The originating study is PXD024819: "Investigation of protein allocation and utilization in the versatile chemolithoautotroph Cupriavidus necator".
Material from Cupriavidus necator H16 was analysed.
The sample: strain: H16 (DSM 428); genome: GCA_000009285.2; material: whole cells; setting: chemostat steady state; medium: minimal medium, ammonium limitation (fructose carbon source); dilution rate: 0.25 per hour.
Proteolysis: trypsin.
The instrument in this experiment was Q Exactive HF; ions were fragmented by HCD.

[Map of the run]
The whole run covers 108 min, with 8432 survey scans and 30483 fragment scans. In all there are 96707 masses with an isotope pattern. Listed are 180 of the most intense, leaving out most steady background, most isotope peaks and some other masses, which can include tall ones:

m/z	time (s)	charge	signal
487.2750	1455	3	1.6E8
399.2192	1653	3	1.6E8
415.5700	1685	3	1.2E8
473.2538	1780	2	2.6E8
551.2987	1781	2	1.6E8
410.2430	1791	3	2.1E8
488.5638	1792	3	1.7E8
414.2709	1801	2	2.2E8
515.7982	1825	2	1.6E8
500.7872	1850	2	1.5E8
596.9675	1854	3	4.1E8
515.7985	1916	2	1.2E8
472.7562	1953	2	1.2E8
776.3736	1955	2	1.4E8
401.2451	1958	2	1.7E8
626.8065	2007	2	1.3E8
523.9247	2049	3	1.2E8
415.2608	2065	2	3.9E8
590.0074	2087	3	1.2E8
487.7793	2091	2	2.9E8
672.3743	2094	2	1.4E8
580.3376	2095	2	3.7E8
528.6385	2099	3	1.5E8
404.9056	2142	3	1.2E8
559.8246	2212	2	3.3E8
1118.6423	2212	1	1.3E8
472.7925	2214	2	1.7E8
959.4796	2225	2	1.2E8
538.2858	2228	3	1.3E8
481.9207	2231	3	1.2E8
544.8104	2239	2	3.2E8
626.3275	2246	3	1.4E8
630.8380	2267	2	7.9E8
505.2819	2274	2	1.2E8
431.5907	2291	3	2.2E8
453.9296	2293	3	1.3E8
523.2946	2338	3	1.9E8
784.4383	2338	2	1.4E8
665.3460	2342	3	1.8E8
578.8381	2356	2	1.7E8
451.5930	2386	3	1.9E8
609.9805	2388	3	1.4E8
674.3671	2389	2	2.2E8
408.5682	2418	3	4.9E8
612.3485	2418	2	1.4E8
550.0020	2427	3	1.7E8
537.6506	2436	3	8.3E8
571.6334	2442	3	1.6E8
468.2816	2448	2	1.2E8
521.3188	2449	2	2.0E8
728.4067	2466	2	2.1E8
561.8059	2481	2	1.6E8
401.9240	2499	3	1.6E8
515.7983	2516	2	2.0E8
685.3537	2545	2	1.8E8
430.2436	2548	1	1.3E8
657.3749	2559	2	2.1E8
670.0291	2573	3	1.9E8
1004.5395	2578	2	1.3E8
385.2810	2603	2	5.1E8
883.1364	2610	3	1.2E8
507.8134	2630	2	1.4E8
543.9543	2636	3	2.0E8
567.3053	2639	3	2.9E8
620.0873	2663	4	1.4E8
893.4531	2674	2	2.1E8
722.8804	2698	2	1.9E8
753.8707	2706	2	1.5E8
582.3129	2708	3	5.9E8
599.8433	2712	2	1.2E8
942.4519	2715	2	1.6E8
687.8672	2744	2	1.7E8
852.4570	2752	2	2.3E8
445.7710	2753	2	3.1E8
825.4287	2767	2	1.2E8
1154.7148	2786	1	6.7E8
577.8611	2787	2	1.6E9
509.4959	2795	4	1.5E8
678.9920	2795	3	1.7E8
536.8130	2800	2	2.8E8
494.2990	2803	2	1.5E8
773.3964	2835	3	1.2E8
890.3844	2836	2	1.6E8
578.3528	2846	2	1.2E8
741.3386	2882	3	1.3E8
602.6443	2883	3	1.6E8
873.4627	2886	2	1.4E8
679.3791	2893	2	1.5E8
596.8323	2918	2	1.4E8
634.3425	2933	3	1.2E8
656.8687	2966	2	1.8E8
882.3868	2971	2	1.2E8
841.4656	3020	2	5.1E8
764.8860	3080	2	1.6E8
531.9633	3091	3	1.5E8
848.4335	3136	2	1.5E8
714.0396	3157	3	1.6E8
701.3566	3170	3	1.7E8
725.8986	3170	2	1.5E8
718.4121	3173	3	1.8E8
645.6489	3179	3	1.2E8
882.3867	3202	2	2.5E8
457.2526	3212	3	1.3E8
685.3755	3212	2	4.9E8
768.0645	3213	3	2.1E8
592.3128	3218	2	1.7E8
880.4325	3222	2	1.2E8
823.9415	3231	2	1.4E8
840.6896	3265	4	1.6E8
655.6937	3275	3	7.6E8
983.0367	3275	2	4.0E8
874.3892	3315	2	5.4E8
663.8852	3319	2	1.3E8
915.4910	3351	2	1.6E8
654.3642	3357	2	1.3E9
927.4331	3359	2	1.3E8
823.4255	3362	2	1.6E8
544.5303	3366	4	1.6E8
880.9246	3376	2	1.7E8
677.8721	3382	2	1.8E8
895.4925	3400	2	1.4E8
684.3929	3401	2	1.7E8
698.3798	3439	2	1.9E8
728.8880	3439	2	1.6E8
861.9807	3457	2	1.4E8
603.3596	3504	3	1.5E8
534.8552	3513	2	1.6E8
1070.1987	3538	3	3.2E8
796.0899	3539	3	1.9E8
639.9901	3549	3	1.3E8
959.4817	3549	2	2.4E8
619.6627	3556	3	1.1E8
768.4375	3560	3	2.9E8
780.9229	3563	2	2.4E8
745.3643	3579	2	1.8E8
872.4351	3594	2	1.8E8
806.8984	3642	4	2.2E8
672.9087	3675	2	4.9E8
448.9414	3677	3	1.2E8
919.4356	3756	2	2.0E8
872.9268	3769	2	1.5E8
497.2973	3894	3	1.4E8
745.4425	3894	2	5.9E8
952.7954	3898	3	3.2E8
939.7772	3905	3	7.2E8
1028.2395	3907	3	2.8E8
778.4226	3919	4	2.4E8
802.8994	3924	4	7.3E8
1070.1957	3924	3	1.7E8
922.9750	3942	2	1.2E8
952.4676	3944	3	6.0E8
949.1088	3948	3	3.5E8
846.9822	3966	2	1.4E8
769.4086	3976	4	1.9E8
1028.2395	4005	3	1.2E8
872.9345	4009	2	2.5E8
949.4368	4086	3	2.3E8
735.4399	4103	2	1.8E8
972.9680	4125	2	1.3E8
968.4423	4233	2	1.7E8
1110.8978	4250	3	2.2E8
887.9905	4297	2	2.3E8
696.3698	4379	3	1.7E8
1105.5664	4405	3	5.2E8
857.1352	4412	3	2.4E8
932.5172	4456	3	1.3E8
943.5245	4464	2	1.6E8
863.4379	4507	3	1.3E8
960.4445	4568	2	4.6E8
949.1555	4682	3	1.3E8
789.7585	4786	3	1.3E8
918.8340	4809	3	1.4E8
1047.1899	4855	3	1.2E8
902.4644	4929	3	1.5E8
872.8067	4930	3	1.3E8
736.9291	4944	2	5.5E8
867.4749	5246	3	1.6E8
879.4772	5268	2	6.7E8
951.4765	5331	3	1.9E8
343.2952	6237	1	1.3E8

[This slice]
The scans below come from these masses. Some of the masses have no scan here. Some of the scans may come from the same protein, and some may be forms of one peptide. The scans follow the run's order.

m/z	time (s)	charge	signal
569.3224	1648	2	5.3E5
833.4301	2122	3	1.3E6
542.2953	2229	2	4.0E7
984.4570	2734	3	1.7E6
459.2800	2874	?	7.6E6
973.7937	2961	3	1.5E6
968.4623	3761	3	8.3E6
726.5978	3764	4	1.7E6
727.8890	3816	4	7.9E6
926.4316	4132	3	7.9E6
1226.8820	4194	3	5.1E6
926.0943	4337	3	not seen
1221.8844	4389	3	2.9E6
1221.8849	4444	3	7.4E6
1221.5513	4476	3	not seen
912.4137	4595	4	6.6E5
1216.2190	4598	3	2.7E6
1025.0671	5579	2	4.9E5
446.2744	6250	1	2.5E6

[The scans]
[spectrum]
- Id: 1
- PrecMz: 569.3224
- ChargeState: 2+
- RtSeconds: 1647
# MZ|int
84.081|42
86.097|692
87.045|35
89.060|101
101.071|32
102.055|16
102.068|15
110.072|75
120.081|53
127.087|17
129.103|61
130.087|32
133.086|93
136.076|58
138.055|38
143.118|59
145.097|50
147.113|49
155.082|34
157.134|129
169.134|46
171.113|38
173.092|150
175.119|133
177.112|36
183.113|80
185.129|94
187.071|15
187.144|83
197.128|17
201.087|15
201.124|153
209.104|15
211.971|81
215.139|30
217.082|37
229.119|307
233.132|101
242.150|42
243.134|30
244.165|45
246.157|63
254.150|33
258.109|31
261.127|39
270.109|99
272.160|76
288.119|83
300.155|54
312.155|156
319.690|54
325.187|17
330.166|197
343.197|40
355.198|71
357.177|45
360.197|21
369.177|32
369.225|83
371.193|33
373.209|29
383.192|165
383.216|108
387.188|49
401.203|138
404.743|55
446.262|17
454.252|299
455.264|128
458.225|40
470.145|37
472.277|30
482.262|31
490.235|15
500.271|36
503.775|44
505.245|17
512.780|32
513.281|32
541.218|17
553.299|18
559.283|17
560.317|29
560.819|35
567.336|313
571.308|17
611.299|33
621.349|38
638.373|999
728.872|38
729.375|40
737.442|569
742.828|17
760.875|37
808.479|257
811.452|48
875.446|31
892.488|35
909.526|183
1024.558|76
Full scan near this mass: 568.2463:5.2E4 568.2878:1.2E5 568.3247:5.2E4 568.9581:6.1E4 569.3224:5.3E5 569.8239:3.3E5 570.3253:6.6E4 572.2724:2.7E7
Top candidate: no reliable match

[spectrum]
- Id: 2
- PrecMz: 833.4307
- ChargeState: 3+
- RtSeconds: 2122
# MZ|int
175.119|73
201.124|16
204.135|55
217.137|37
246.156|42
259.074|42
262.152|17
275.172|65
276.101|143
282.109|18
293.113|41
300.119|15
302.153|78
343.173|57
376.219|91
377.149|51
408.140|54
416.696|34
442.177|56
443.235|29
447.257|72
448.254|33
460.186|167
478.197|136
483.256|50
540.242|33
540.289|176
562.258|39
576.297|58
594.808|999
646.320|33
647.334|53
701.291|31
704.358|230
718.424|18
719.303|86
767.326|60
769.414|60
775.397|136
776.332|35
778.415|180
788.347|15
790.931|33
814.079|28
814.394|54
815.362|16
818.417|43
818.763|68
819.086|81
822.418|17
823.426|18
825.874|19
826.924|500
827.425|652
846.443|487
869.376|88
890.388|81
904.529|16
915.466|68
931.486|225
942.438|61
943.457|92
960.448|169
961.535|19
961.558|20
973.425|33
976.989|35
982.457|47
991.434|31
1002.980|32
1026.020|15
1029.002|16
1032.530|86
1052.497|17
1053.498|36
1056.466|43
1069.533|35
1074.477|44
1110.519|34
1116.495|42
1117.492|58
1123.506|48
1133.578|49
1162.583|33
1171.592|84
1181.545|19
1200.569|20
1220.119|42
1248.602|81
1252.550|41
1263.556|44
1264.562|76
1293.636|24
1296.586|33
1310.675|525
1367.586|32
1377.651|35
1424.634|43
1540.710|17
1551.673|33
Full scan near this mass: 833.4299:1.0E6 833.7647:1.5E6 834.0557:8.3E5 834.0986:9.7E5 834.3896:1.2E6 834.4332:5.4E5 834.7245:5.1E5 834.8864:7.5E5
Top candidate: not identified
Some peaks fit a peptide that may have been co-isolated: M[Oxidation]QTTPSGLQYEDTTVGAGAEATAGK, 3+, precursor 834.06. Ions: 204.135 = y2, 275.172 = y3, 276.101 = b2, 376.219 = y4, 377.149 = b3, 447.257 = y5, 478.197 = b4, 576.297 = y6, 647.334 = y7, 704.358 = y8, 719.303 = b7, 775.397 = y9, 931.486 = y11, 960.448 = b9, 1032.530 = y12, 1123.506 = b10, 1133.578 = y13, 1248.602 = y14, 1252.550 = b11, 1367.586 = b12, 1377.651 = y15, 1540.710 = y16

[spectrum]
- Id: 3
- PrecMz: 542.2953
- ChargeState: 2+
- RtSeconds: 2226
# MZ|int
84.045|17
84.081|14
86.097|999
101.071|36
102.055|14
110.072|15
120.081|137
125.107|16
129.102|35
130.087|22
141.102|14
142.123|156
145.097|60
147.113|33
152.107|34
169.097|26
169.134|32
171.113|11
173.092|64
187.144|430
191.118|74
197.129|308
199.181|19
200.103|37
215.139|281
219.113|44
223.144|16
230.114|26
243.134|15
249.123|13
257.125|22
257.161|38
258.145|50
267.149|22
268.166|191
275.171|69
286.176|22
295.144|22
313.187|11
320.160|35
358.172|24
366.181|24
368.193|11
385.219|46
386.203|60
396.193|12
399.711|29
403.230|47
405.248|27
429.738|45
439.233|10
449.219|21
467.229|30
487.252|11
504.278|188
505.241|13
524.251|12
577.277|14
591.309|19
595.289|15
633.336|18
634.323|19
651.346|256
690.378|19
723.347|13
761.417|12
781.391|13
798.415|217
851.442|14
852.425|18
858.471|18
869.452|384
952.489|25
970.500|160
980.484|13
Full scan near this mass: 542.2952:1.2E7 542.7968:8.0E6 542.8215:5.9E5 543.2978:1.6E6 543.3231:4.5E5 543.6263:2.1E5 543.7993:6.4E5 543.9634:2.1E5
Top candidate: ITAFFTQQK - 99%
Peak identities: 147.113 = y1, 275.171 = y2, 403.230 = y3, 504.278 = y4, 651.346 = y5, 798.415 = y6, 399.711 = y6²⁺, 869.452 = y7, 970.500 = y8, 215.139 = b2, 286.176 = b3, 129.102 = y1-H2O, 130.087 = y1-NH3, 257.161 = y2-H2O, 258.145 = y2-NH3, 385.219 = y3-H2O, 386.203 = y3-NH3, 487.252 = y4-NH3, 633.336 = y5-H2O, 634.323 = y5-NH3, 781.391 = y6-NH3, 851.442 = y7-H2O, 852.425 = y7-NH3, 952.489 = y8-H2O, 197.129 = b2-H2O, 268.166 = b3-H2O, 187.144 = a2, 145.097 = int(TA-CO), 173.092 = int(TA), 191.118 = int(AF-CO), 219.113 = int(AF), 230.114 = int(TQ), 249.123 = int(FT), 257.125 = int(QQ), 267.149 = int(FF-CO), 295.144 = int(FF), 320.160 = int(TAF), 358.172 = int(TQQ), 366.181 = int(AFF), 396.193 = int(FFT), 467.229 = int(TAFF), 505.241 = int(FTQQ), 524.251 = int(FFTQ), 84.045 = immonium Q-NH3, 84.081 = immonium K-NH3, 86.097 = immonium L/I, 101.071 = immonium Q, 120.081 = immonium F

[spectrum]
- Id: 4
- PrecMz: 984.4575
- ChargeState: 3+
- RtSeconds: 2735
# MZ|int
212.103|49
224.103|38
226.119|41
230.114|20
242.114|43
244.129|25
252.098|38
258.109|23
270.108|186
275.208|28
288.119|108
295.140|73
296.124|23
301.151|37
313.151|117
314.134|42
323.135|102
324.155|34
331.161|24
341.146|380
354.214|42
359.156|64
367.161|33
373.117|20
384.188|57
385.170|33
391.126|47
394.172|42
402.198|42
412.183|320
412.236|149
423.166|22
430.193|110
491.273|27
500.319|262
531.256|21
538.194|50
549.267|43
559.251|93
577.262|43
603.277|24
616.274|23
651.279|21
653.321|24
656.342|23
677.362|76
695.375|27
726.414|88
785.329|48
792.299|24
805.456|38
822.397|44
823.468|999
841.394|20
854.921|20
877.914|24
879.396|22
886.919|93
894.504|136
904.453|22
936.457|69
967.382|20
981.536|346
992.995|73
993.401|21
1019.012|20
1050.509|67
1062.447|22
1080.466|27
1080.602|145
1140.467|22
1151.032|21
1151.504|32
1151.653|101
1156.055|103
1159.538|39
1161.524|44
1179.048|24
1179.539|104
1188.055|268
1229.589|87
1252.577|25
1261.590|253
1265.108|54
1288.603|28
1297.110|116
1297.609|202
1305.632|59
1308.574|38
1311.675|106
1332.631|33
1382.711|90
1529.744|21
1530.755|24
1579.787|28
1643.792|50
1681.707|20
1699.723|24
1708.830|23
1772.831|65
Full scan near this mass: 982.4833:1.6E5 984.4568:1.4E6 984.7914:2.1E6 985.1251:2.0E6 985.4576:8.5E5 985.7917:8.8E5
Top candidate: EGTAAFGW[Dioxidation]DLVENM[Oxidation]AC[Carbamidomethyl]AVSAPPEPQKK - 90%
Peak identities: 275.208 = y2, 500.319 = y4, 726.414 = y6, 823.468 = y7, 412.236 = y7²⁺, 894.504 = y8, 981.536 = y9, 491.273 = y9²⁺, 1080.602 = y10, 1311.675 = y12, 656.342 = y12²⁺, 1382.711 = y13, 1529.744 = y14, 1643.792 = y15, 822.397 = y15²⁺, 1772.831 = y16, 886.919 = y16²⁺, 936.457 = y17²⁺, 992.995 = y18²⁺, 1050.509 = y19²⁺, 1159.538 = y20²⁺, 1188.055 = y21²⁺, 1261.590 = y22²⁺, 1297.110 = y23²⁺, 1332.631 = y24²⁺, 288.119 = b3, 359.156 = b4, 430.193 = b5, 577.262 = b6, 967.382 = b9, 1080.466 = b10, 1179.539 = b11, 1308.574 = b12, 805.456 = y7-H2O, 1579.787 = y15-CH4SO, 1708.830 = y16-CH4SO, 854.921 = y16-CH4SO²⁺, 877.914 = y16-H2O²⁺, 904.453 = y17-CH4SO²⁺, 1151.032 = y20-NH3²⁺, 1156.055 = y21-CH4SO²⁺, 1179.048 = y21-H2O²⁺, 1229.589 = y22-CH4SO²⁺, 1252.577 = y22-H2O²⁺, 1265.108 = y23-CH4SO²⁺, 1288.603 = y23-NH3²⁺, 270.108 = b3-H2O, 341.146 = b4-H2O, 412.183 = b5-H2O, 559.251 = b6-H2O, 616.274 = b7-H2O, 1062.447 = b10-H2O, 1161.524 = b11-H2O, 331.161 = a4, 402.198 = a5, 549.267 = a6, 212.103 = int(GTA-H2O), 226.119 = int(PQ), 230.114 = int(GTA), 244.129 = int(TAA), 301.151 = int(GTAA), 324.155 = int(PPE), 354.214 = int(PQK), 391.126 = int(GW[Dioxidation]D), 423.166 = int(FGW[Dioxidation]), 538.194 = int(FGW[Dioxidation]D), 677.362 = int(PPEPQK), 1297.609 = y23²⁺+i, 1530.755 = y14+i

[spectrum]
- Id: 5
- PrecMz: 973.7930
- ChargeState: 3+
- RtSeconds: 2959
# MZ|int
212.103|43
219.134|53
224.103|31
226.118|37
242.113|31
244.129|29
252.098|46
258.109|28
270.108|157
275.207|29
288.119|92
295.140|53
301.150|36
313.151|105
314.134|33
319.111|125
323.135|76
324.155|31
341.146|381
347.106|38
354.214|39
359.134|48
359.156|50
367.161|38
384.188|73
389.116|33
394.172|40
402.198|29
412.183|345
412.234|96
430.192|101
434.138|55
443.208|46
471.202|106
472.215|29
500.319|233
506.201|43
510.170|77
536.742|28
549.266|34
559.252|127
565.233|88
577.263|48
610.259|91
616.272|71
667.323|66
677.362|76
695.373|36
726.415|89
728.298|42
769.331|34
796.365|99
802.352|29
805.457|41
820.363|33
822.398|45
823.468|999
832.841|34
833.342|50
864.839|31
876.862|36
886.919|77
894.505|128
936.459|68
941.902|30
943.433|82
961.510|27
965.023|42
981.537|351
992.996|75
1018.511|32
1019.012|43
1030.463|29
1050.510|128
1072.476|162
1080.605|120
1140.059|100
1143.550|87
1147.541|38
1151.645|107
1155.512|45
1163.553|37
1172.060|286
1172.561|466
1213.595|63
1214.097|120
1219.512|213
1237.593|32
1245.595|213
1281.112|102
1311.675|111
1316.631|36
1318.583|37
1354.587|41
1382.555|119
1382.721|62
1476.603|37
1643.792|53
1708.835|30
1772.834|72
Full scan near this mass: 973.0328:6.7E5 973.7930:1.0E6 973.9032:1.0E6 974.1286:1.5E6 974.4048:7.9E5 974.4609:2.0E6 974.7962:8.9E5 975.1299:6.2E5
Relative to scan 4, this peptide measures about 31.99 Da lighter. Recurring here: that scan's y13, y15, y15²⁺, y16, y16²⁺, y17²⁺, y18²⁺ and y19²⁺. Moved by the same mass, divided by the ion's charge: scan 4's b11 to 1147.541, y20²⁺ to 1143.550, y21²⁺ to 1172.060, y22²⁺ to 1245.595, y23²⁺ to 1281.112.
Top candidate: EGTAAFGWDLVENM[Oxidation]AC[Carbamidomethyl]AVSAPPEPQKK - 99%
Peak identities: 275.207 = y2, 500.319 = y4, 726.415 = y6, 823.468 = y7, 412.234 = y7²⁺, 894.505 = y8, 981.537 = y9, 1080.605 = y10, 1151.645 = y11, 1311.675 = y12, 1382.721 = y13, 1643.792 = y15, 822.398 = y15²⁺, 1772.834 = y16, 886.919 = y16²⁺, 936.459 = y17²⁺, 992.996 = y18²⁺, 1050.510 = y19²⁺, 1143.550 = y20²⁺, 1172.060 = y21²⁺, 1245.595 = y22²⁺, 1281.112 = y23²⁺, 1316.631 = y24²⁺, 288.119 = b3, 359.156 = b4, 430.192 = b5, 577.263 = b6, 820.363 = b8, 1147.541 = b11, 805.457 = y7-H2O, 1708.835 = y16-CH4SO, 1018.511 = y19-CH4SO²⁺, 1140.059 = y21-CH4SO²⁺, 1163.553 = y21-NH3²⁺, 1213.595 = y22-CH4SO²⁺, 270.108 = b3-H2O, 341.146 = b4-H2O, 412.183 = b5-H2O, 559.252 = b6-H2O, 616.272 = b7-H2O, 802.352 = b8-H2O, 1030.463 = b10-H2O, 402.198 = a5, 549.266 = a6, 226.118 = int(PQ), 244.129 = int(TAA), 301.150 = int(GTAA), 324.155 = int(PPE), 354.214 = int(PQK), 359.134 = int(GWD), 506.201 = int(FGWD), 677.362 = int(PPEPQK), 1019.012 = y19-CH4SO²⁺+i, 1172.561 = y21²⁺+i, 1214.097 = y22-CH4SO²⁺+i

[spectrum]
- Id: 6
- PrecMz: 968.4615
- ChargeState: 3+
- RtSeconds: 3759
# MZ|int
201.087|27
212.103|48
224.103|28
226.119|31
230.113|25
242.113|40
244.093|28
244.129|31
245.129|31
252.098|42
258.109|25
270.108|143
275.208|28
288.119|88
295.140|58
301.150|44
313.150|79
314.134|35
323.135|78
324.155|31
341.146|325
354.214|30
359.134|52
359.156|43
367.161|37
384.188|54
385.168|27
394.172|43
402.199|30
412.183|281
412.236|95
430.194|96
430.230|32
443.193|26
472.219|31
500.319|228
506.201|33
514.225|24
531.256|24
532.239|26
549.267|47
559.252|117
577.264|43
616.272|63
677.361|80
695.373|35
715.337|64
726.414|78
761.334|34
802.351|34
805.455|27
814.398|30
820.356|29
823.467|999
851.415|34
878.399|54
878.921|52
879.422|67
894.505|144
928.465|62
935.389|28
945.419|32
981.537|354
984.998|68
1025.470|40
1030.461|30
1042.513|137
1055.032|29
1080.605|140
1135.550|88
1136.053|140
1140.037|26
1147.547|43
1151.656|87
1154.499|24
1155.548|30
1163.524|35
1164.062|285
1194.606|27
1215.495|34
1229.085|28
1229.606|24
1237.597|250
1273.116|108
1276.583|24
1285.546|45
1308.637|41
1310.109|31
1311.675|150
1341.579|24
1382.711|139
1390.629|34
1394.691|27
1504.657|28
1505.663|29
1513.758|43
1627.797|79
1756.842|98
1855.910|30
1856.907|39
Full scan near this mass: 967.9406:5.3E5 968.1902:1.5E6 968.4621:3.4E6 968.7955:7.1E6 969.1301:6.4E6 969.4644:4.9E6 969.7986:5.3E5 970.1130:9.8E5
Compared with scan 5, this peptide measures about 15.99 Da lighter. Recurring here: that scan's y6, y7, y7²⁺, y8, y9, y10, y12 and y13. Shifted by that mass, divided by the ion's charge: scan 5's y15 to 1627.797, y15²⁺ to 814.398, y16 to 1756.842, y16²⁺ to 878.921, y17²⁺ to 928.465.
Top candidate: EGTAAFGWDLVENMAC[Carbamidomethyl]AVSAPPEPQKK - 99%
Peak identities: 275.208 = y2, 500.319 = y4, 726.414 = y6, 823.467 = y7, 412.236 = y7²⁺, 894.505 = y8, 981.537 = y9, 1080.605 = y10, 1311.675 = y12, 1382.711 = y13, 1513.758 = y14, 1627.797 = y15, 814.398 = y15²⁺, 1756.842 = y16, 878.921 = y16²⁺, 1855.910 = y17, 928.465 = y17²⁺, 984.998 = y18²⁺, 1042.513 = y19²⁺, 1135.550 = y20²⁺, 1164.062 = y21²⁺, 1237.597 = y22²⁺, 1273.116 = y23²⁺, 1308.637 = y24²⁺, 288.119 = b3, 359.156 = b4, 430.194 = b5, 577.264 = b6, 820.356 = b8, 935.389 = b9, 1147.547 = b11, 1276.583 = b12, 1390.629 = b13, 805.455 = y7-H2O, 1155.548 = y21-NH3²⁺, 1229.085 = y22-NH3²⁺, 270.108 = b3-H2O, 341.146 = b4-H2O, 412.183 = b5-H2O, 559.252 = b6-H2O, 616.272 = b7-H2O, 802.351 = b8-H2O, 1030.461 = b10-H2O, 402.199 = a5, 549.267 = a6, 212.103 = int(GTA-H2O), 226.119 = int(PQ), 230.113 = int(GTA), 244.093 = int(EN), 244.129 = int(TAA), 301.150 = int(GTAA), 324.155 = int(PPE), 354.214 = int(PQK), 359.134 = int(GWD), 472.219 = int(GWDL), 506.201 = int(FGWD), 677.361 = int(PPEPQK), 879.422 = y16²⁺+i, 1136.053 = y20²⁺+i, 1856.907 = y17+i

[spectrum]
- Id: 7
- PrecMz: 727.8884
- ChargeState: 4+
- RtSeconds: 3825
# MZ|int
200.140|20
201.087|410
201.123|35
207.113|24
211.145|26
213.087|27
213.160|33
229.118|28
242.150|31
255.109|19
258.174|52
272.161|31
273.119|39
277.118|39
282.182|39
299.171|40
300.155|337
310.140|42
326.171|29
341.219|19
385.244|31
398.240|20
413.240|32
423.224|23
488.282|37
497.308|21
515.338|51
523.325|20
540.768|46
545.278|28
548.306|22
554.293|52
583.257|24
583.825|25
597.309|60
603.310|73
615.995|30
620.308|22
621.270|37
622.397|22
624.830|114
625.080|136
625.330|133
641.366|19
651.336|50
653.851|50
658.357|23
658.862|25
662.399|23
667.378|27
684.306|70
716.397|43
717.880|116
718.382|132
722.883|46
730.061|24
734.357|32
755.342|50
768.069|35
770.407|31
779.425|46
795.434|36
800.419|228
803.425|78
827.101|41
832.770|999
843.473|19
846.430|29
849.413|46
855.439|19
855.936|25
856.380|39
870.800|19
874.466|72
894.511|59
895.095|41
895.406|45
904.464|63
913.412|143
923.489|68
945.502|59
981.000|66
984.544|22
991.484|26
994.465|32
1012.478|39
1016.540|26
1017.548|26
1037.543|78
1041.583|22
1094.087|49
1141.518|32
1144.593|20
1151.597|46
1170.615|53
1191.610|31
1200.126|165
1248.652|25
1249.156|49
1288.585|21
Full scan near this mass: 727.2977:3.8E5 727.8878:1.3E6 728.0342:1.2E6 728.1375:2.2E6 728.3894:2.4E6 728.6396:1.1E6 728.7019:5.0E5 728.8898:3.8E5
Top candidate: AEVLPPDIIDC[Carbamidomethyl]KLELLGEC[Carbamidomethyl]LDALRR - 99%
Peak identities: 515.338 = y4, 258.174 = y4²⁺, 545.278 = y9²⁺, 658.357 = y11²⁺, 722.883 = y12²⁺, 779.425 = y13²⁺, 843.473 = y14²⁺, 923.489 = y15²⁺, 615.995 = y15³⁺, 981.000 = y16²⁺, 1037.543 = y17²⁺, 1094.087 = y18²⁺, 1151.597 = y19²⁺, 768.069 = y19³⁺, 1200.126 = y20²⁺, 800.419 = y20³⁺, 1248.652 = y21²⁺, 832.770 = y21³⁺, 201.087 = b2, 300.155 = b3, 413.240 = b4, 1191.610 = y20-NH3²⁺, 272.161 = a3, 385.244 = a4, 201.123 = int(EV-CO), 211.145 = int(LP), 213.087 = int(PD), 213.160 = int(VL), 229.118 = int(EV), 310.140 = int(PPD), 326.171 = int(PDI), 423.224 = int(LPPD), 651.336 = int(PPDIID), 658.862 = y11²⁺+i, 1249.156 = y21²⁺+i
Probably mixed in: AGGSPAILQVFEVGTATMM[Oxidation]SAK, 3+, precursor 728.03. Ions: 273.119 = b4, 554.293 = b7, 583.257 = y5, 667.378 = b8, 684.306 = y6, 755.342 = y7, 795.434 = b9, 894.511 = b10, 913.412 = y9, 1012.478 = y10, 1141.518 = y11, 1170.615 = b12, 1288.585 = y12

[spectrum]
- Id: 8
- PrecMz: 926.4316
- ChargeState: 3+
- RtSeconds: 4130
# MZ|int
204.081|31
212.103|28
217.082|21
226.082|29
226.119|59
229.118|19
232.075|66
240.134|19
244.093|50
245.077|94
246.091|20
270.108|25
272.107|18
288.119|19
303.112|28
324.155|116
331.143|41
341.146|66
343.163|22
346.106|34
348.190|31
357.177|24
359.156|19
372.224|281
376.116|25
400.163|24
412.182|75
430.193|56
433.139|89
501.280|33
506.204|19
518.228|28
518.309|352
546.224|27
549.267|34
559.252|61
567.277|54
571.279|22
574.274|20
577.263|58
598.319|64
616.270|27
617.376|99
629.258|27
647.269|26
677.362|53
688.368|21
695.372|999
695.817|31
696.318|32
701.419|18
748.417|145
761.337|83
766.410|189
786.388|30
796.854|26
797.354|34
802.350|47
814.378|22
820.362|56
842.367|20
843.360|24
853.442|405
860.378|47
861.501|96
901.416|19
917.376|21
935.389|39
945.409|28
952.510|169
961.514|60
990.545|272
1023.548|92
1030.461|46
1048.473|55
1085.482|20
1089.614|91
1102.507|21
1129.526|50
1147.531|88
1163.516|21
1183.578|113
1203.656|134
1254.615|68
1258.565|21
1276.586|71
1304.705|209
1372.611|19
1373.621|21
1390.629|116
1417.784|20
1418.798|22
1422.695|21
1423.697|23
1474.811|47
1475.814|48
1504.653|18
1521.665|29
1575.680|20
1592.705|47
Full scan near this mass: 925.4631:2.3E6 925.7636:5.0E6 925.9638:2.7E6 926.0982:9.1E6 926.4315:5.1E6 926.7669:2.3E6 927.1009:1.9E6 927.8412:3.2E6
Top candidate: EGTAAFGWDLVENMAC[Carbamidomethyl]AVSAPPEPQK isolated at M+2 - 99%
Peak identities: 372.224 = y3, 598.319 = y5, 695.372 = y6, 348.190 = y6²⁺, 766.410 = y7, 853.442 = y8, 952.510 = y9, 1023.548 = y10, 1183.578 = y11, 1254.615 = y12, 288.119 = b3, 359.156 = b4, 430.193 = b5, 577.263 = b6, 820.362 = b8, 935.389 = b9, 1048.473 = b10, 1276.586 = b12, 1390.629 = b13, 1521.665 = b14, 1592.705 = b15, 677.362 = y6-H2O, 270.108 = b3-H2O, 341.146 = b4-H2O, 412.182 = b5-H2O, 559.252 = b6-H2O, 616.270 = b7-H2O, 802.350 = b8-H2O, 917.376 = b9-H2O, 1030.461 = b10-H2O, 1129.526 = b11-H2O, 1258.565 = b12-H2O, 1372.611 = b13-H2O, 1504.653 = b14-NH3, 1575.680 = b15-NH3, 549.267 = a6, 204.081 = int(AC[Carbamidomethyl]-CO), 226.082 = int(EN-H2O), 226.119 = int(PQ), 229.118 = int(DL), 232.075 = int(AC[Carbamidomethyl]), 244.093 = int(EN), 246.091 = int(NM), 303.112 = int(AC[Carbamidomethyl]A), 324.155 = int(PPE), 331.143 = int(C[Carbamidomethyl]AV), 343.163 = int(VEN), 506.204 = int(FGWD), 1373.621 = b13-H2O+i

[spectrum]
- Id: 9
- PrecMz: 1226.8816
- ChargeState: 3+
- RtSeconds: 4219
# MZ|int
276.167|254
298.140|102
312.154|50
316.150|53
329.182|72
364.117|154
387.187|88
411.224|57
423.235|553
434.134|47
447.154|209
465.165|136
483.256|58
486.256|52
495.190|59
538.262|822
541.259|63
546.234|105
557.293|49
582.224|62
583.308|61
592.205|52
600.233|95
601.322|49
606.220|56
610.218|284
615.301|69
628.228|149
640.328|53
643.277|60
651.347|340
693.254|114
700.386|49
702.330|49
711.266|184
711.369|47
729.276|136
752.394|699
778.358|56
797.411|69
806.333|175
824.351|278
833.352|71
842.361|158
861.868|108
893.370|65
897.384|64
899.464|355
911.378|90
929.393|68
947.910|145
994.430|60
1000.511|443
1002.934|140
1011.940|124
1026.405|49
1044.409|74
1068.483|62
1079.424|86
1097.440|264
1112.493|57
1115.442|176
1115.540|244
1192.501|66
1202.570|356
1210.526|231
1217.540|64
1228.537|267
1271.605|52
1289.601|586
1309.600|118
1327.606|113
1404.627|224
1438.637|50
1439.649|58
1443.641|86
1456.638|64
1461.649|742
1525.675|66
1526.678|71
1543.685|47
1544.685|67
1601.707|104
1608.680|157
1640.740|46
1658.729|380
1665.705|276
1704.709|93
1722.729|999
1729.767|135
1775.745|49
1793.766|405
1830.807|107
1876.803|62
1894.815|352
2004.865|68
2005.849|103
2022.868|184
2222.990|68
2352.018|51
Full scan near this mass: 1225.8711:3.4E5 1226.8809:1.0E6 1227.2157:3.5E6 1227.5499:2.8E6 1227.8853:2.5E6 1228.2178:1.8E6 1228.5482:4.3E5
Top candidate: SEM[Oxidation]TYTLSDAIVESIQTAGGM[Oxidation]GDSSDTFTLDFTR - 99%
Peak identities: 276.167 = y2, 423.235 = y3, 538.262 = y4, 651.347 = y5, 752.394 = y6, 899.464 = y7, 1000.511 = y8, 1115.540 = y9, 1202.570 = y10, 1289.601 = y11, 1404.627 = y12, 1461.649 = y13, 1608.680 = y14, 1665.705 = y15, 833.352 = y15²⁺, 1722.729 = y16, 861.868 = y16²⁺, 1793.766 = y17, 897.384 = y17²⁺, 1894.815 = y18, 947.910 = y18²⁺, 2022.868 = y19, 1011.940 = y19²⁺, 1068.483 = y20²⁺, 2222.990 = y21, 2352.018 = y22, 364.117 = b3, 465.165 = b4, 628.228 = b5, 729.276 = b6, 842.361 = b7, 929.393 = b8, 1228.537 = b11, 1327.606 = b12, 1543.685 = b14, 1443.641 = y13-H2O, 1544.685 = y14-CH4SO, 1601.707 = y15-CH4SO, 1658.729 = y16-CH4SO, 1704.709 = y16-H2O, 1729.767 = y17-CH4SO, 1775.745 = y17-H2O, 1830.807 = y18-CH4SO, 1876.803 = y18-H2O, 2004.865 = y19-H2O, 2005.849 = y19-NH3, 1002.934 = y19-H2O²⁺, 1217.540 = y23-NH3²⁺, 447.154 = b4-H2O, 610.218 = b5-H2O, 711.266 = b6-H2O, 778.358 = b7-CH4SO, 824.351 = b7-H2O, 911.378 = b8-H2O, 1026.405 = b9-H2O, 1097.440 = b10-H2O, 1210.526 = b11-H2O, 1309.600 = b12-H2O, 1438.637 = b13-H2O, 1525.675 = b14-H2O, 600.233 = a5, 298.140 = int(LSD-H2O), 316.150 = int(LSD), 329.182 = int(SIQ), 387.187 = int(LSDA), 1439.649 = b13-H2O+i, 1526.678 = b14-H2O+i

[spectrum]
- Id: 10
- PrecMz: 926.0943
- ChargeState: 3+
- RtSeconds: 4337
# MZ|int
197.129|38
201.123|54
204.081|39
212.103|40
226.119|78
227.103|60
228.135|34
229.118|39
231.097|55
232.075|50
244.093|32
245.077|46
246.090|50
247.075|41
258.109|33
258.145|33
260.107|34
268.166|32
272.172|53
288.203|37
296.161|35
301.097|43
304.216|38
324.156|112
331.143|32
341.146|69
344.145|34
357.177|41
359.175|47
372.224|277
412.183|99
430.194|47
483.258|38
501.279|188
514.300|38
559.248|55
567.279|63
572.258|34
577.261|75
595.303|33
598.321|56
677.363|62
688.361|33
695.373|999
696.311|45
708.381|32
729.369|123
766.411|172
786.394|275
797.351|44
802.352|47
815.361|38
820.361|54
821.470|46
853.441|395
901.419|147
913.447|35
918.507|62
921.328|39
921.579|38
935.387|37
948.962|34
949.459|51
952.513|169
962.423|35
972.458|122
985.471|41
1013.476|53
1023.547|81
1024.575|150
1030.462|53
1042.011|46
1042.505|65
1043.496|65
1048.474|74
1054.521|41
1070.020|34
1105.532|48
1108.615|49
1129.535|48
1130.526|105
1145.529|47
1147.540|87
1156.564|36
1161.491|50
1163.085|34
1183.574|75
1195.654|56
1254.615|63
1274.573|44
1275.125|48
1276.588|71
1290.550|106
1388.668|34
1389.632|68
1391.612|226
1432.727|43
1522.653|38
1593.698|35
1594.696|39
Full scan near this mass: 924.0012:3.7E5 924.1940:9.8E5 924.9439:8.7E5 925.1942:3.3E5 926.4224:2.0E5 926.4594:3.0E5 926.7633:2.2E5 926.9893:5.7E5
Against scan 6, the neutral mass is about 127.10 Da lighter. The peaks in common include that scan's b5, b6, b8, b9, b11 and b12. Moved by the same mass, divided by the ion's charge: scan 6's y16²⁺ to 815.361 (y15²⁺ here).
Top candidate: EGTAAFGWDLVEN[Deamidated]MAC[Carbamidomethyl]AVSAPPEPQK - 98%
Peak identities: 372.224 = y3, 598.321 = y5, 695.373 = y6, 766.411 = y7, 853.441 = y8, 952.513 = y9, 1023.547 = y10, 1183.574 = y11, 1254.615 = y12, 815.361 = y15²⁺, 430.194 = b5, 577.261 = b6, 820.361 = b8, 935.387 = b9, 1048.474 = b10, 1147.540 = b11, 1276.588 = b12, 1391.612 = b13, 1522.653 = b14, 1593.698 = b15, 258.145 = y2-NH3, 483.258 = y4-H2O, 677.363 = y6-H2O, 341.146 = b4-H2O, 412.183 = b5-H2O, 559.248 = b6-H2O, 802.352 = b8-H2O, 1030.462 = b10-H2O, 1129.535 = b11-H2O, 201.123 = int(DL-CO), 204.081 = int(AC[Carbamidomethyl]-CO), 226.119 = int(PQ), 227.103 = int(PE), 229.118 = int(DL), 232.075 = int(AC[Carbamidomethyl]), 245.077 = int(EN[Deamidated]), 247.075 = int(N[Deamidated]M), 324.156 = int(PPE), 331.143 = int(C[Carbamidomethyl]AV), 344.145 = int(VEN[Deamidated]), 1594.696 = b15+i

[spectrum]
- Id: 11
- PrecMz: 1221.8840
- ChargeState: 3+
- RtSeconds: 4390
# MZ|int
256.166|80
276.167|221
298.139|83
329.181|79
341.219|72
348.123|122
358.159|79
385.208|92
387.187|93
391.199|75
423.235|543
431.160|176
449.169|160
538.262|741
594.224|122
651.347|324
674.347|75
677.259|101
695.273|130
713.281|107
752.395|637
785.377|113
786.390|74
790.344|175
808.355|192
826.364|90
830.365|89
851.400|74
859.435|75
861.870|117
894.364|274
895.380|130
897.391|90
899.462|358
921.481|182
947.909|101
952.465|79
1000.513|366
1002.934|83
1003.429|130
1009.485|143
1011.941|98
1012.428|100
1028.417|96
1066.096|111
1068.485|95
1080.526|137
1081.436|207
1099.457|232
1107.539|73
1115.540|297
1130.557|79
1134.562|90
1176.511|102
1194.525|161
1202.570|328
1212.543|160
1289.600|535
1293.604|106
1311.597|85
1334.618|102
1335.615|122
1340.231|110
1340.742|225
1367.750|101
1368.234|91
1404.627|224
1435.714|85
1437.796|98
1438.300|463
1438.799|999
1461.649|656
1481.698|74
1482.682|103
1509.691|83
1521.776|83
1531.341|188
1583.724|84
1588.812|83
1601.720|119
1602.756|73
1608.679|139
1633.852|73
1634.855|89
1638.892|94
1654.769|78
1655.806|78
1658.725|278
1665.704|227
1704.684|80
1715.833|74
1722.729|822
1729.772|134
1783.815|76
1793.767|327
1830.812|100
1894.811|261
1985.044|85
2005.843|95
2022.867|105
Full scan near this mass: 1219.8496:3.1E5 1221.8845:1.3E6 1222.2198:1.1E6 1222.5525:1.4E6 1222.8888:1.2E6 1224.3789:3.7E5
Top candidate: SEMTYTLSDAIVESIQTAGGM[Oxidation]GDSSDTFTLDFTR isolated at M+1 - 99%
Peak identities: 276.167 = y2, 423.235 = y3, 538.262 = y4, 651.347 = y5, 752.395 = y6, 899.462 = y7, 1000.513 = y8, 1115.540 = y9, 1202.570 = y10, 1289.600 = y11, 1404.627 = y12, 1461.649 = y13, 1608.679 = y14, 1665.704 = y15, 1722.729 = y16, 861.870 = y16²⁺, 1793.767 = y17, 897.391 = y17²⁺, 1894.811 = y18, 947.909 = y18²⁺, 2022.867 = y19, 1011.941 = y19²⁺, 1068.485 = y20²⁺, 1176.511 = y22²⁺, 348.123 = b3, 449.169 = b4, 713.281 = b6, 826.364 = b7, 1028.417 = b9, 1099.457 = b10, 1212.543 = b11, 1658.725 = y16-CH4SO, 1729.772 = y17-CH4SO, 1830.812 = y18-CH4SO, 2005.843 = y19-NH3, 1002.934 = y19-H2O²⁺, 1003.429 = y19-NH3²⁺, 431.160 = b4-H2O, 594.224 = b5-H2O, 695.273 = b6-H2O, 808.355 = b7-H2O, 895.380 = b8-H2O, 1194.525 = b11-H2O, 1293.604 = b12-H2O, 1509.691 = b14-H2O, 329.181 = int(SIQ), 387.187 = int(LSDA)

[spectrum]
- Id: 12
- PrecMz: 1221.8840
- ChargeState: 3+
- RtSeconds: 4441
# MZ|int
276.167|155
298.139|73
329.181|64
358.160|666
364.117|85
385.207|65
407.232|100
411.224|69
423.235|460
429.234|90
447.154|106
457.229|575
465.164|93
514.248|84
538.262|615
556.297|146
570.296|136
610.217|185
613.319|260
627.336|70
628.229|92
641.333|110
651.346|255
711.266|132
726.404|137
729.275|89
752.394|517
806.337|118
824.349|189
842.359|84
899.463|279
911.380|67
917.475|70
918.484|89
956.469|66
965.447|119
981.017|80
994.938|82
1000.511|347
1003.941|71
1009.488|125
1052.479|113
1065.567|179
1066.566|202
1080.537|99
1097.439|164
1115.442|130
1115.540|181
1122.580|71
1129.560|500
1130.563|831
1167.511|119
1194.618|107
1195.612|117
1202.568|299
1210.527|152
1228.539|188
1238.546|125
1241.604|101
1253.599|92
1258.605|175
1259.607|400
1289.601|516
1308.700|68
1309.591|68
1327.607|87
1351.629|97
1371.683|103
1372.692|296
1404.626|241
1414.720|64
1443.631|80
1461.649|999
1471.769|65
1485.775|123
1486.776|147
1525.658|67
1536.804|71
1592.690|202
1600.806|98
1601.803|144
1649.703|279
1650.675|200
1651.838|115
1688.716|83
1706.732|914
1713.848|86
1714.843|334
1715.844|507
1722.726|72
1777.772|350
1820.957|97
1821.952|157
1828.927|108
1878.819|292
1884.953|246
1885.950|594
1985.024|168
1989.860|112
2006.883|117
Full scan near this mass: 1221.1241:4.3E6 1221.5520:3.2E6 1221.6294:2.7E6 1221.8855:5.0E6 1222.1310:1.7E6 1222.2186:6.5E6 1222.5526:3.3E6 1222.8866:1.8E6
Top candidate: SEM[Oxidation]TYTLSDAIVESIQTAGGMGDSSDTFTLDFTR isolated at M+1 - 99%
Peak identities: 276.167 = y2, 423.235 = y3, 538.262 = y4, 651.346 = y5, 752.394 = y6, 899.463 = y7, 1000.511 = y8, 1115.540 = y9, 1202.568 = y10, 1289.601 = y11, 1404.626 = y12, 1461.649 = y13, 1592.690 = y14, 1649.703 = y15, 1706.732 = y16, 1777.772 = y17, 1878.819 = y18, 2006.883 = y19, 1003.941 = y19²⁺, 364.117 = b3, 465.164 = b4, 628.229 = b5, 729.275 = b6, 842.359 = b7, 1228.539 = b11, 1327.607 = b12, 1443.631 = y13-H2O, 1688.716 = y16-H2O, 1989.860 = y19-NH3, 994.938 = y19-H2O²⁺, 447.154 = b4-H2O, 610.217 = b5-H2O, 711.266 = b6-H2O, 824.349 = b7-H2O, 911.380 = b8-H2O, 1097.439 = b10-H2O, 1210.527 = b11-H2O, 1309.591 = b12-H2O, 329.181 = int(SIQ), 429.234 = int(IVES)

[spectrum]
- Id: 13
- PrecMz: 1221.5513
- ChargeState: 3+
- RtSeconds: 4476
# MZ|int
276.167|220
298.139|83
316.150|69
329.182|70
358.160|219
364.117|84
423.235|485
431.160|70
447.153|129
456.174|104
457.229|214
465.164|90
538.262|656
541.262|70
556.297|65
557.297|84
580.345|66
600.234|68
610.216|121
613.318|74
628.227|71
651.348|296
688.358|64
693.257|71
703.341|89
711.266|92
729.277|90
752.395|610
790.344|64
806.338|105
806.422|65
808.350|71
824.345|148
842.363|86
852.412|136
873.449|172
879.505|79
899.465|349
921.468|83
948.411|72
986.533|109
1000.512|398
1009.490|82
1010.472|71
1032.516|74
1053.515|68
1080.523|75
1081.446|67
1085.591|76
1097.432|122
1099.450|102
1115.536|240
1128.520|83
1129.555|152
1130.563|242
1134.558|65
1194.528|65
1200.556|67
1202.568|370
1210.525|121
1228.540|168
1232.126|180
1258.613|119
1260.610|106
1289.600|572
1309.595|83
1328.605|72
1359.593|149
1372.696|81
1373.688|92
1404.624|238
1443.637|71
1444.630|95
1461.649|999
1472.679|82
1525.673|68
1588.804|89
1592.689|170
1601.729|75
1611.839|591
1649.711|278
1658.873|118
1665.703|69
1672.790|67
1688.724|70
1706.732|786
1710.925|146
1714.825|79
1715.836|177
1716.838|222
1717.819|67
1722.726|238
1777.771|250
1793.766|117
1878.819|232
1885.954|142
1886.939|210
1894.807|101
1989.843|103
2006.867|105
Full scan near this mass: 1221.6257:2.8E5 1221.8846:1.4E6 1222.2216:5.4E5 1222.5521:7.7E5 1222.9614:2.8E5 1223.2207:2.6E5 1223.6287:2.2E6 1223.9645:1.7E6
Against scan 9, this peptide measures about 15.99 Da lighter. Shared peaks include scan 9's y6, y7, y8, y9, y10, y11, y12 and y13. Moved by the same mass: scan 9's y14 to 1592.689, y15 to 1649.711, y16 to 1706.732, y17 to 1777.771, y18 to 1878.819.
Top candidate: SEM[Oxidation]TYTLSDAIVESIQTAGGMGDSSDTFTLDFTR - 99%
Peak identities: 276.167 = y2, 423.235 = y3, 538.262 = y4, 651.348 = y5, 752.395 = y6, 899.465 = y7, 1000.512 = y8, 1115.536 = y9, 1202.568 = y10, 1289.600 = y11, 1404.624 = y12, 1461.649 = y13, 1592.689 = y14, 1649.711 = y15, 1706.732 = y16, 1777.771 = y17, 1878.819 = y18, 2006.867 = y19, 364.117 = b3, 465.164 = b4, 628.227 = b5, 729.277 = b6, 842.363 = b7, 1228.540 = b11, 1443.637 = y13-H2O, 1444.630 = y13-NH3, 1688.724 = y16-H2O, 1989.843 = y19-NH3, 447.153 = b4-H2O, 610.216 = b5-H2O, 711.266 = b6-H2O, 824.345 = b7-H2O, 1210.525 = b11-H2O, 1309.595 = b12-H2O, 1525.673 = b14-H2O, 600.234 = a5, 298.139 = int(LSD-H2O), 316.150 = int(LSD), 329.182 = int(SIQ)

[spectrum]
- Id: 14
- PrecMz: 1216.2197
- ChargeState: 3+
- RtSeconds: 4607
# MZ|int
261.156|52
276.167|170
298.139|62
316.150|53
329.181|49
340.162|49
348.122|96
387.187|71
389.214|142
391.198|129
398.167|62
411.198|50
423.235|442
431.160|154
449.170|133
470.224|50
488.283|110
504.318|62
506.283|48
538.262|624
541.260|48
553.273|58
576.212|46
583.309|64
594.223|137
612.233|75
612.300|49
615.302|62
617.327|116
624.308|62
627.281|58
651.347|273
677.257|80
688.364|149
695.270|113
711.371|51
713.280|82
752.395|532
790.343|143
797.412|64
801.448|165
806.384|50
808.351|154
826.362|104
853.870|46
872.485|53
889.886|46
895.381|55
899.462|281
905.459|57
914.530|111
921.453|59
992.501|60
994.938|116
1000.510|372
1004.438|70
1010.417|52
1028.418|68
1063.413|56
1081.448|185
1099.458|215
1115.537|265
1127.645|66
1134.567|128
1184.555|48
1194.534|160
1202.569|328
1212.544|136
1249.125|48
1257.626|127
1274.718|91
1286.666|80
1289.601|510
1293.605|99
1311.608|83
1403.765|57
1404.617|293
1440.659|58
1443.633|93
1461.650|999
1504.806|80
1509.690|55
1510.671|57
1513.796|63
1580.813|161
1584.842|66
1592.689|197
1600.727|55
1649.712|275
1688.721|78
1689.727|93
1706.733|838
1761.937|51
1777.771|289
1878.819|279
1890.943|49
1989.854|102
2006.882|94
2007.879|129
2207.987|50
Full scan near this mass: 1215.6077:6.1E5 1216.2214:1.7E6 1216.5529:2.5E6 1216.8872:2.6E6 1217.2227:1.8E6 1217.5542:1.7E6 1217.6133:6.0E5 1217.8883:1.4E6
Against scan 13, this peptide measures about 15.99 Da lighter. Shared peaks include scan 13's y12, y13, y14, y15, y16, y17, y18 and y19. Shifted by that mass: scan 13's b3 to 348.122, b4 to 449.170, b5 to 612.233, b6 to 713.280, b7 to 826.362.
Top candidate: SEMTYTLSDAIVESIQTAGGMGDSSDTFTLDFTR - 99%
Peak identities: 276.167 = y2, 423.235 = y3, 538.262 = y4, 651.347 = y5, 752.395 = y6, 899.462 = y7, 1000.510 = y8, 1115.537 = y9, 1202.569 = y10, 1289.601 = y11, 1404.617 = y12, 1461.650 = y13, 1592.689 = y14, 1649.712 = y15, 1706.733 = y16, 853.870 = y16²⁺, 1777.771 = y17, 1878.819 = y18, 2006.882 = y19, 348.122 = b3, 449.170 = b4, 612.233 = b5, 713.280 = b6, 826.362 = b7, 1028.418 = b9, 1099.458 = b10, 1212.544 = b11, 1311.608 = b12, 1440.659 = b13, 1184.555 = y10-H2O, 1443.633 = y13-H2O, 1688.721 = y16-H2O, 1989.854 = y19-NH3, 994.938 = y19-H2O²⁺, 431.160 = b4-H2O, 594.223 = b5-H2O, 695.270 = b6-H2O, 808.351 = b7-H2O, 895.381 = b8-H2O, 1010.417 = b9-H2O, 1081.448 = b10-H2O, 1194.534 = b11-H2O, 1293.605 = b12-H2O, 1509.690 = b14-H2O, 298.139 = int(LSD-H2O), 316.150 = int(LSD), 329.181 = int(SIQ), 387.187 = int(LSDA), 1689.727 = y16-H2O+i, 2007.879 = y19+i

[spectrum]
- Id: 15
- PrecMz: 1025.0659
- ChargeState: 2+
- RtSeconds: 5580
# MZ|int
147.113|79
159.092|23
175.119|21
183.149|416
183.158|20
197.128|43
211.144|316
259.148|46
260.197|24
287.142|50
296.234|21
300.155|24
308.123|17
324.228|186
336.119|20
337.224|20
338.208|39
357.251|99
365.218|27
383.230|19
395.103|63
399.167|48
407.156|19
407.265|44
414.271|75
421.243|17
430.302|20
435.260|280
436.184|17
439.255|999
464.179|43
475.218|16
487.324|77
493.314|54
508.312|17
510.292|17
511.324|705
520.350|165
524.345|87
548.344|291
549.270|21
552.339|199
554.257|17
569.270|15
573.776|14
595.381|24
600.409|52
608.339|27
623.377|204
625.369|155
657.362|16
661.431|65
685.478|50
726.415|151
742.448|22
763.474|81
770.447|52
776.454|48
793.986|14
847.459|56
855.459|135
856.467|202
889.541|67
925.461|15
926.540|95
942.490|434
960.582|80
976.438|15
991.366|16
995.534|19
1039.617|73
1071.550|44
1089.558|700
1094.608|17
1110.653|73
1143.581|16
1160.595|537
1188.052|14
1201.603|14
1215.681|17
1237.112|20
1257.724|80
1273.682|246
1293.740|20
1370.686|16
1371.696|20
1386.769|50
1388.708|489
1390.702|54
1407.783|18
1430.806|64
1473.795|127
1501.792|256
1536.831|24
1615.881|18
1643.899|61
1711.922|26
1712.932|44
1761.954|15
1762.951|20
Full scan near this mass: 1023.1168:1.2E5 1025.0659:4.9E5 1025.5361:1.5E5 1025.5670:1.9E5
Top candidate: [Gln->pyro-Glu]-QLIPLLDLAFSETNPGPLK - 99%
Peak identities: 147.113 = y1, 260.197 = y2, 357.251 = y3, 414.271 = y4, 511.324 = y5, 625.369 = y6, 726.415 = y7, 855.459 = y8, 942.490 = y9, 1089.558 = y10, 1160.595 = y11, 1273.682 = y12, 1388.708 = y13, 1501.792 = y14, 1711.922 = y16, 856.467 = y16²⁺, 338.208 = b3, 435.260 = b4, 548.344 = b5, 661.431 = b6, 776.454 = b7, 889.541 = b8, 960.582 = b9, 608.339 = y6-NH3, 925.461 = y9-NH3, 1071.550 = y10-H2O, 1370.686 = y13-H2O, 847.459 = y16-H2O²⁺, 197.128 = a2, 407.265 = a4, 520.350 = a5, 183.149 = int(IP-CO), 211.144 = int(IP), 300.155 = int(DLA), 324.228 = int(LIP), 365.218 = int(PGPL), 439.255 = int(PLLD), 552.339 = int(PLLDL), 623.377 = int(PLLDLA), 1371.696 = y13-H2O+i, 1712.932 = y16+i

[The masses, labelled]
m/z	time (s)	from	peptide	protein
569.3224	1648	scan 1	unknown	-
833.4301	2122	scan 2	unknown	-
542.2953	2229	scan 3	ITAFFTQQK	Type VI secretion system tube protein Hcp (Q0JYG0)
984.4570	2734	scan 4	EGTAAFGW[Dioxidation]DLVENM[Oxidation]AC[Carbamidomethyl]AVSAPPEPQKK	Type VI secretion system tube protein Hcp (Q0JYG0)
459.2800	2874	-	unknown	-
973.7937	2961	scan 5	EGTAAFGWDLVENM[Oxidation]AC[Carbamidomethyl]AVSAPPEPQKK	Type VI secretion system tube protein Hcp (Q0JYG0)
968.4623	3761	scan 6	EGTAAFGWDLVENMAC[Carbamidomethyl]AVSAPPEPQKK	Type VI secretion system tube protein Hcp (Q0JYG0)
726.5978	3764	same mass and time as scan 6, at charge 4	EGTAAFGWDLVENMAC[Carbamidomethyl]AVSAPPEPQKK	Type VI secretion system tube protein Hcp (Q0JYG0)
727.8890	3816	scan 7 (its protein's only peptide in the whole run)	AEVLPPDIIDC[Carbamidomethyl]KLELLGEC[Carbamidomethyl]LDALRR	ATP-dependent protease (Q0KEP1) (rests on one peptide)
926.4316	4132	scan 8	EGTAAFGWDLVENMAC[Carbamidomethyl]AVSAPPEPQK isolated at M+2	Type VI secretion system tube protein Hcp (Q0JYG0)
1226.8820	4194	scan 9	SEM[Oxidation]TYTLSDAIVESIQTAGGM[Oxidation]GDSSDTFTLDFTR	Type VI secretion system tube protein Hcp (Q0JYG0)
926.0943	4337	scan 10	EGTAAFGWDLVEN[Deamidated]MAC[Carbamidomethyl]AVSAPPEPQK	Type VI secretion system tube protein Hcp (Q0JYG0)
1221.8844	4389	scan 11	SEMTYTLSDAIVESIQTAGGM[Oxidation]GDSSDTFTLDFTR isolated at M+1	Type VI secretion system tube protein Hcp (Q0JYG0)
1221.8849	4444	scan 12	SEM[Oxidation]TYTLSDAIVESIQTAGGMGDSSDTFTLDFTR isolated at M+1	Type VI secretion system tube protein Hcp (Q0JYG0)
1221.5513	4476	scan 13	SEM[Oxidation]TYTLSDAIVESIQTAGGMGDSSDTFTLDFTR	Type VI secretion system tube protein Hcp (Q0JYG0)
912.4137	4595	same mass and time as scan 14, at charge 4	SEMTYTLSDAIVESIQTAGGMGDSSDTFTLDFTR	Type VI secretion system tube protein Hcp (Q0JYG0)
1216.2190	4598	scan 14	SEMTYTLSDAIVESIQTAGGMGDSSDTFTLDFTR	Type VI secretion system tube protein Hcp (Q0JYG0)
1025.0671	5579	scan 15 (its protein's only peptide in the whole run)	[Gln->pyro-Glu]-QLIPLLDLAFSETNPGPLK	dapA4 (rests on one peptide)
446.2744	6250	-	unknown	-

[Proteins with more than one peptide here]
- Scans 3, 4, 5, 6, 8, 9, 10, 11, 12, 13 and 14: 4 peptides of Type VI secretion system tube protein Hcp (H16_B2432, Q0JYG0). These scans cover residues 98-140 and 146-172 of its 174 residues.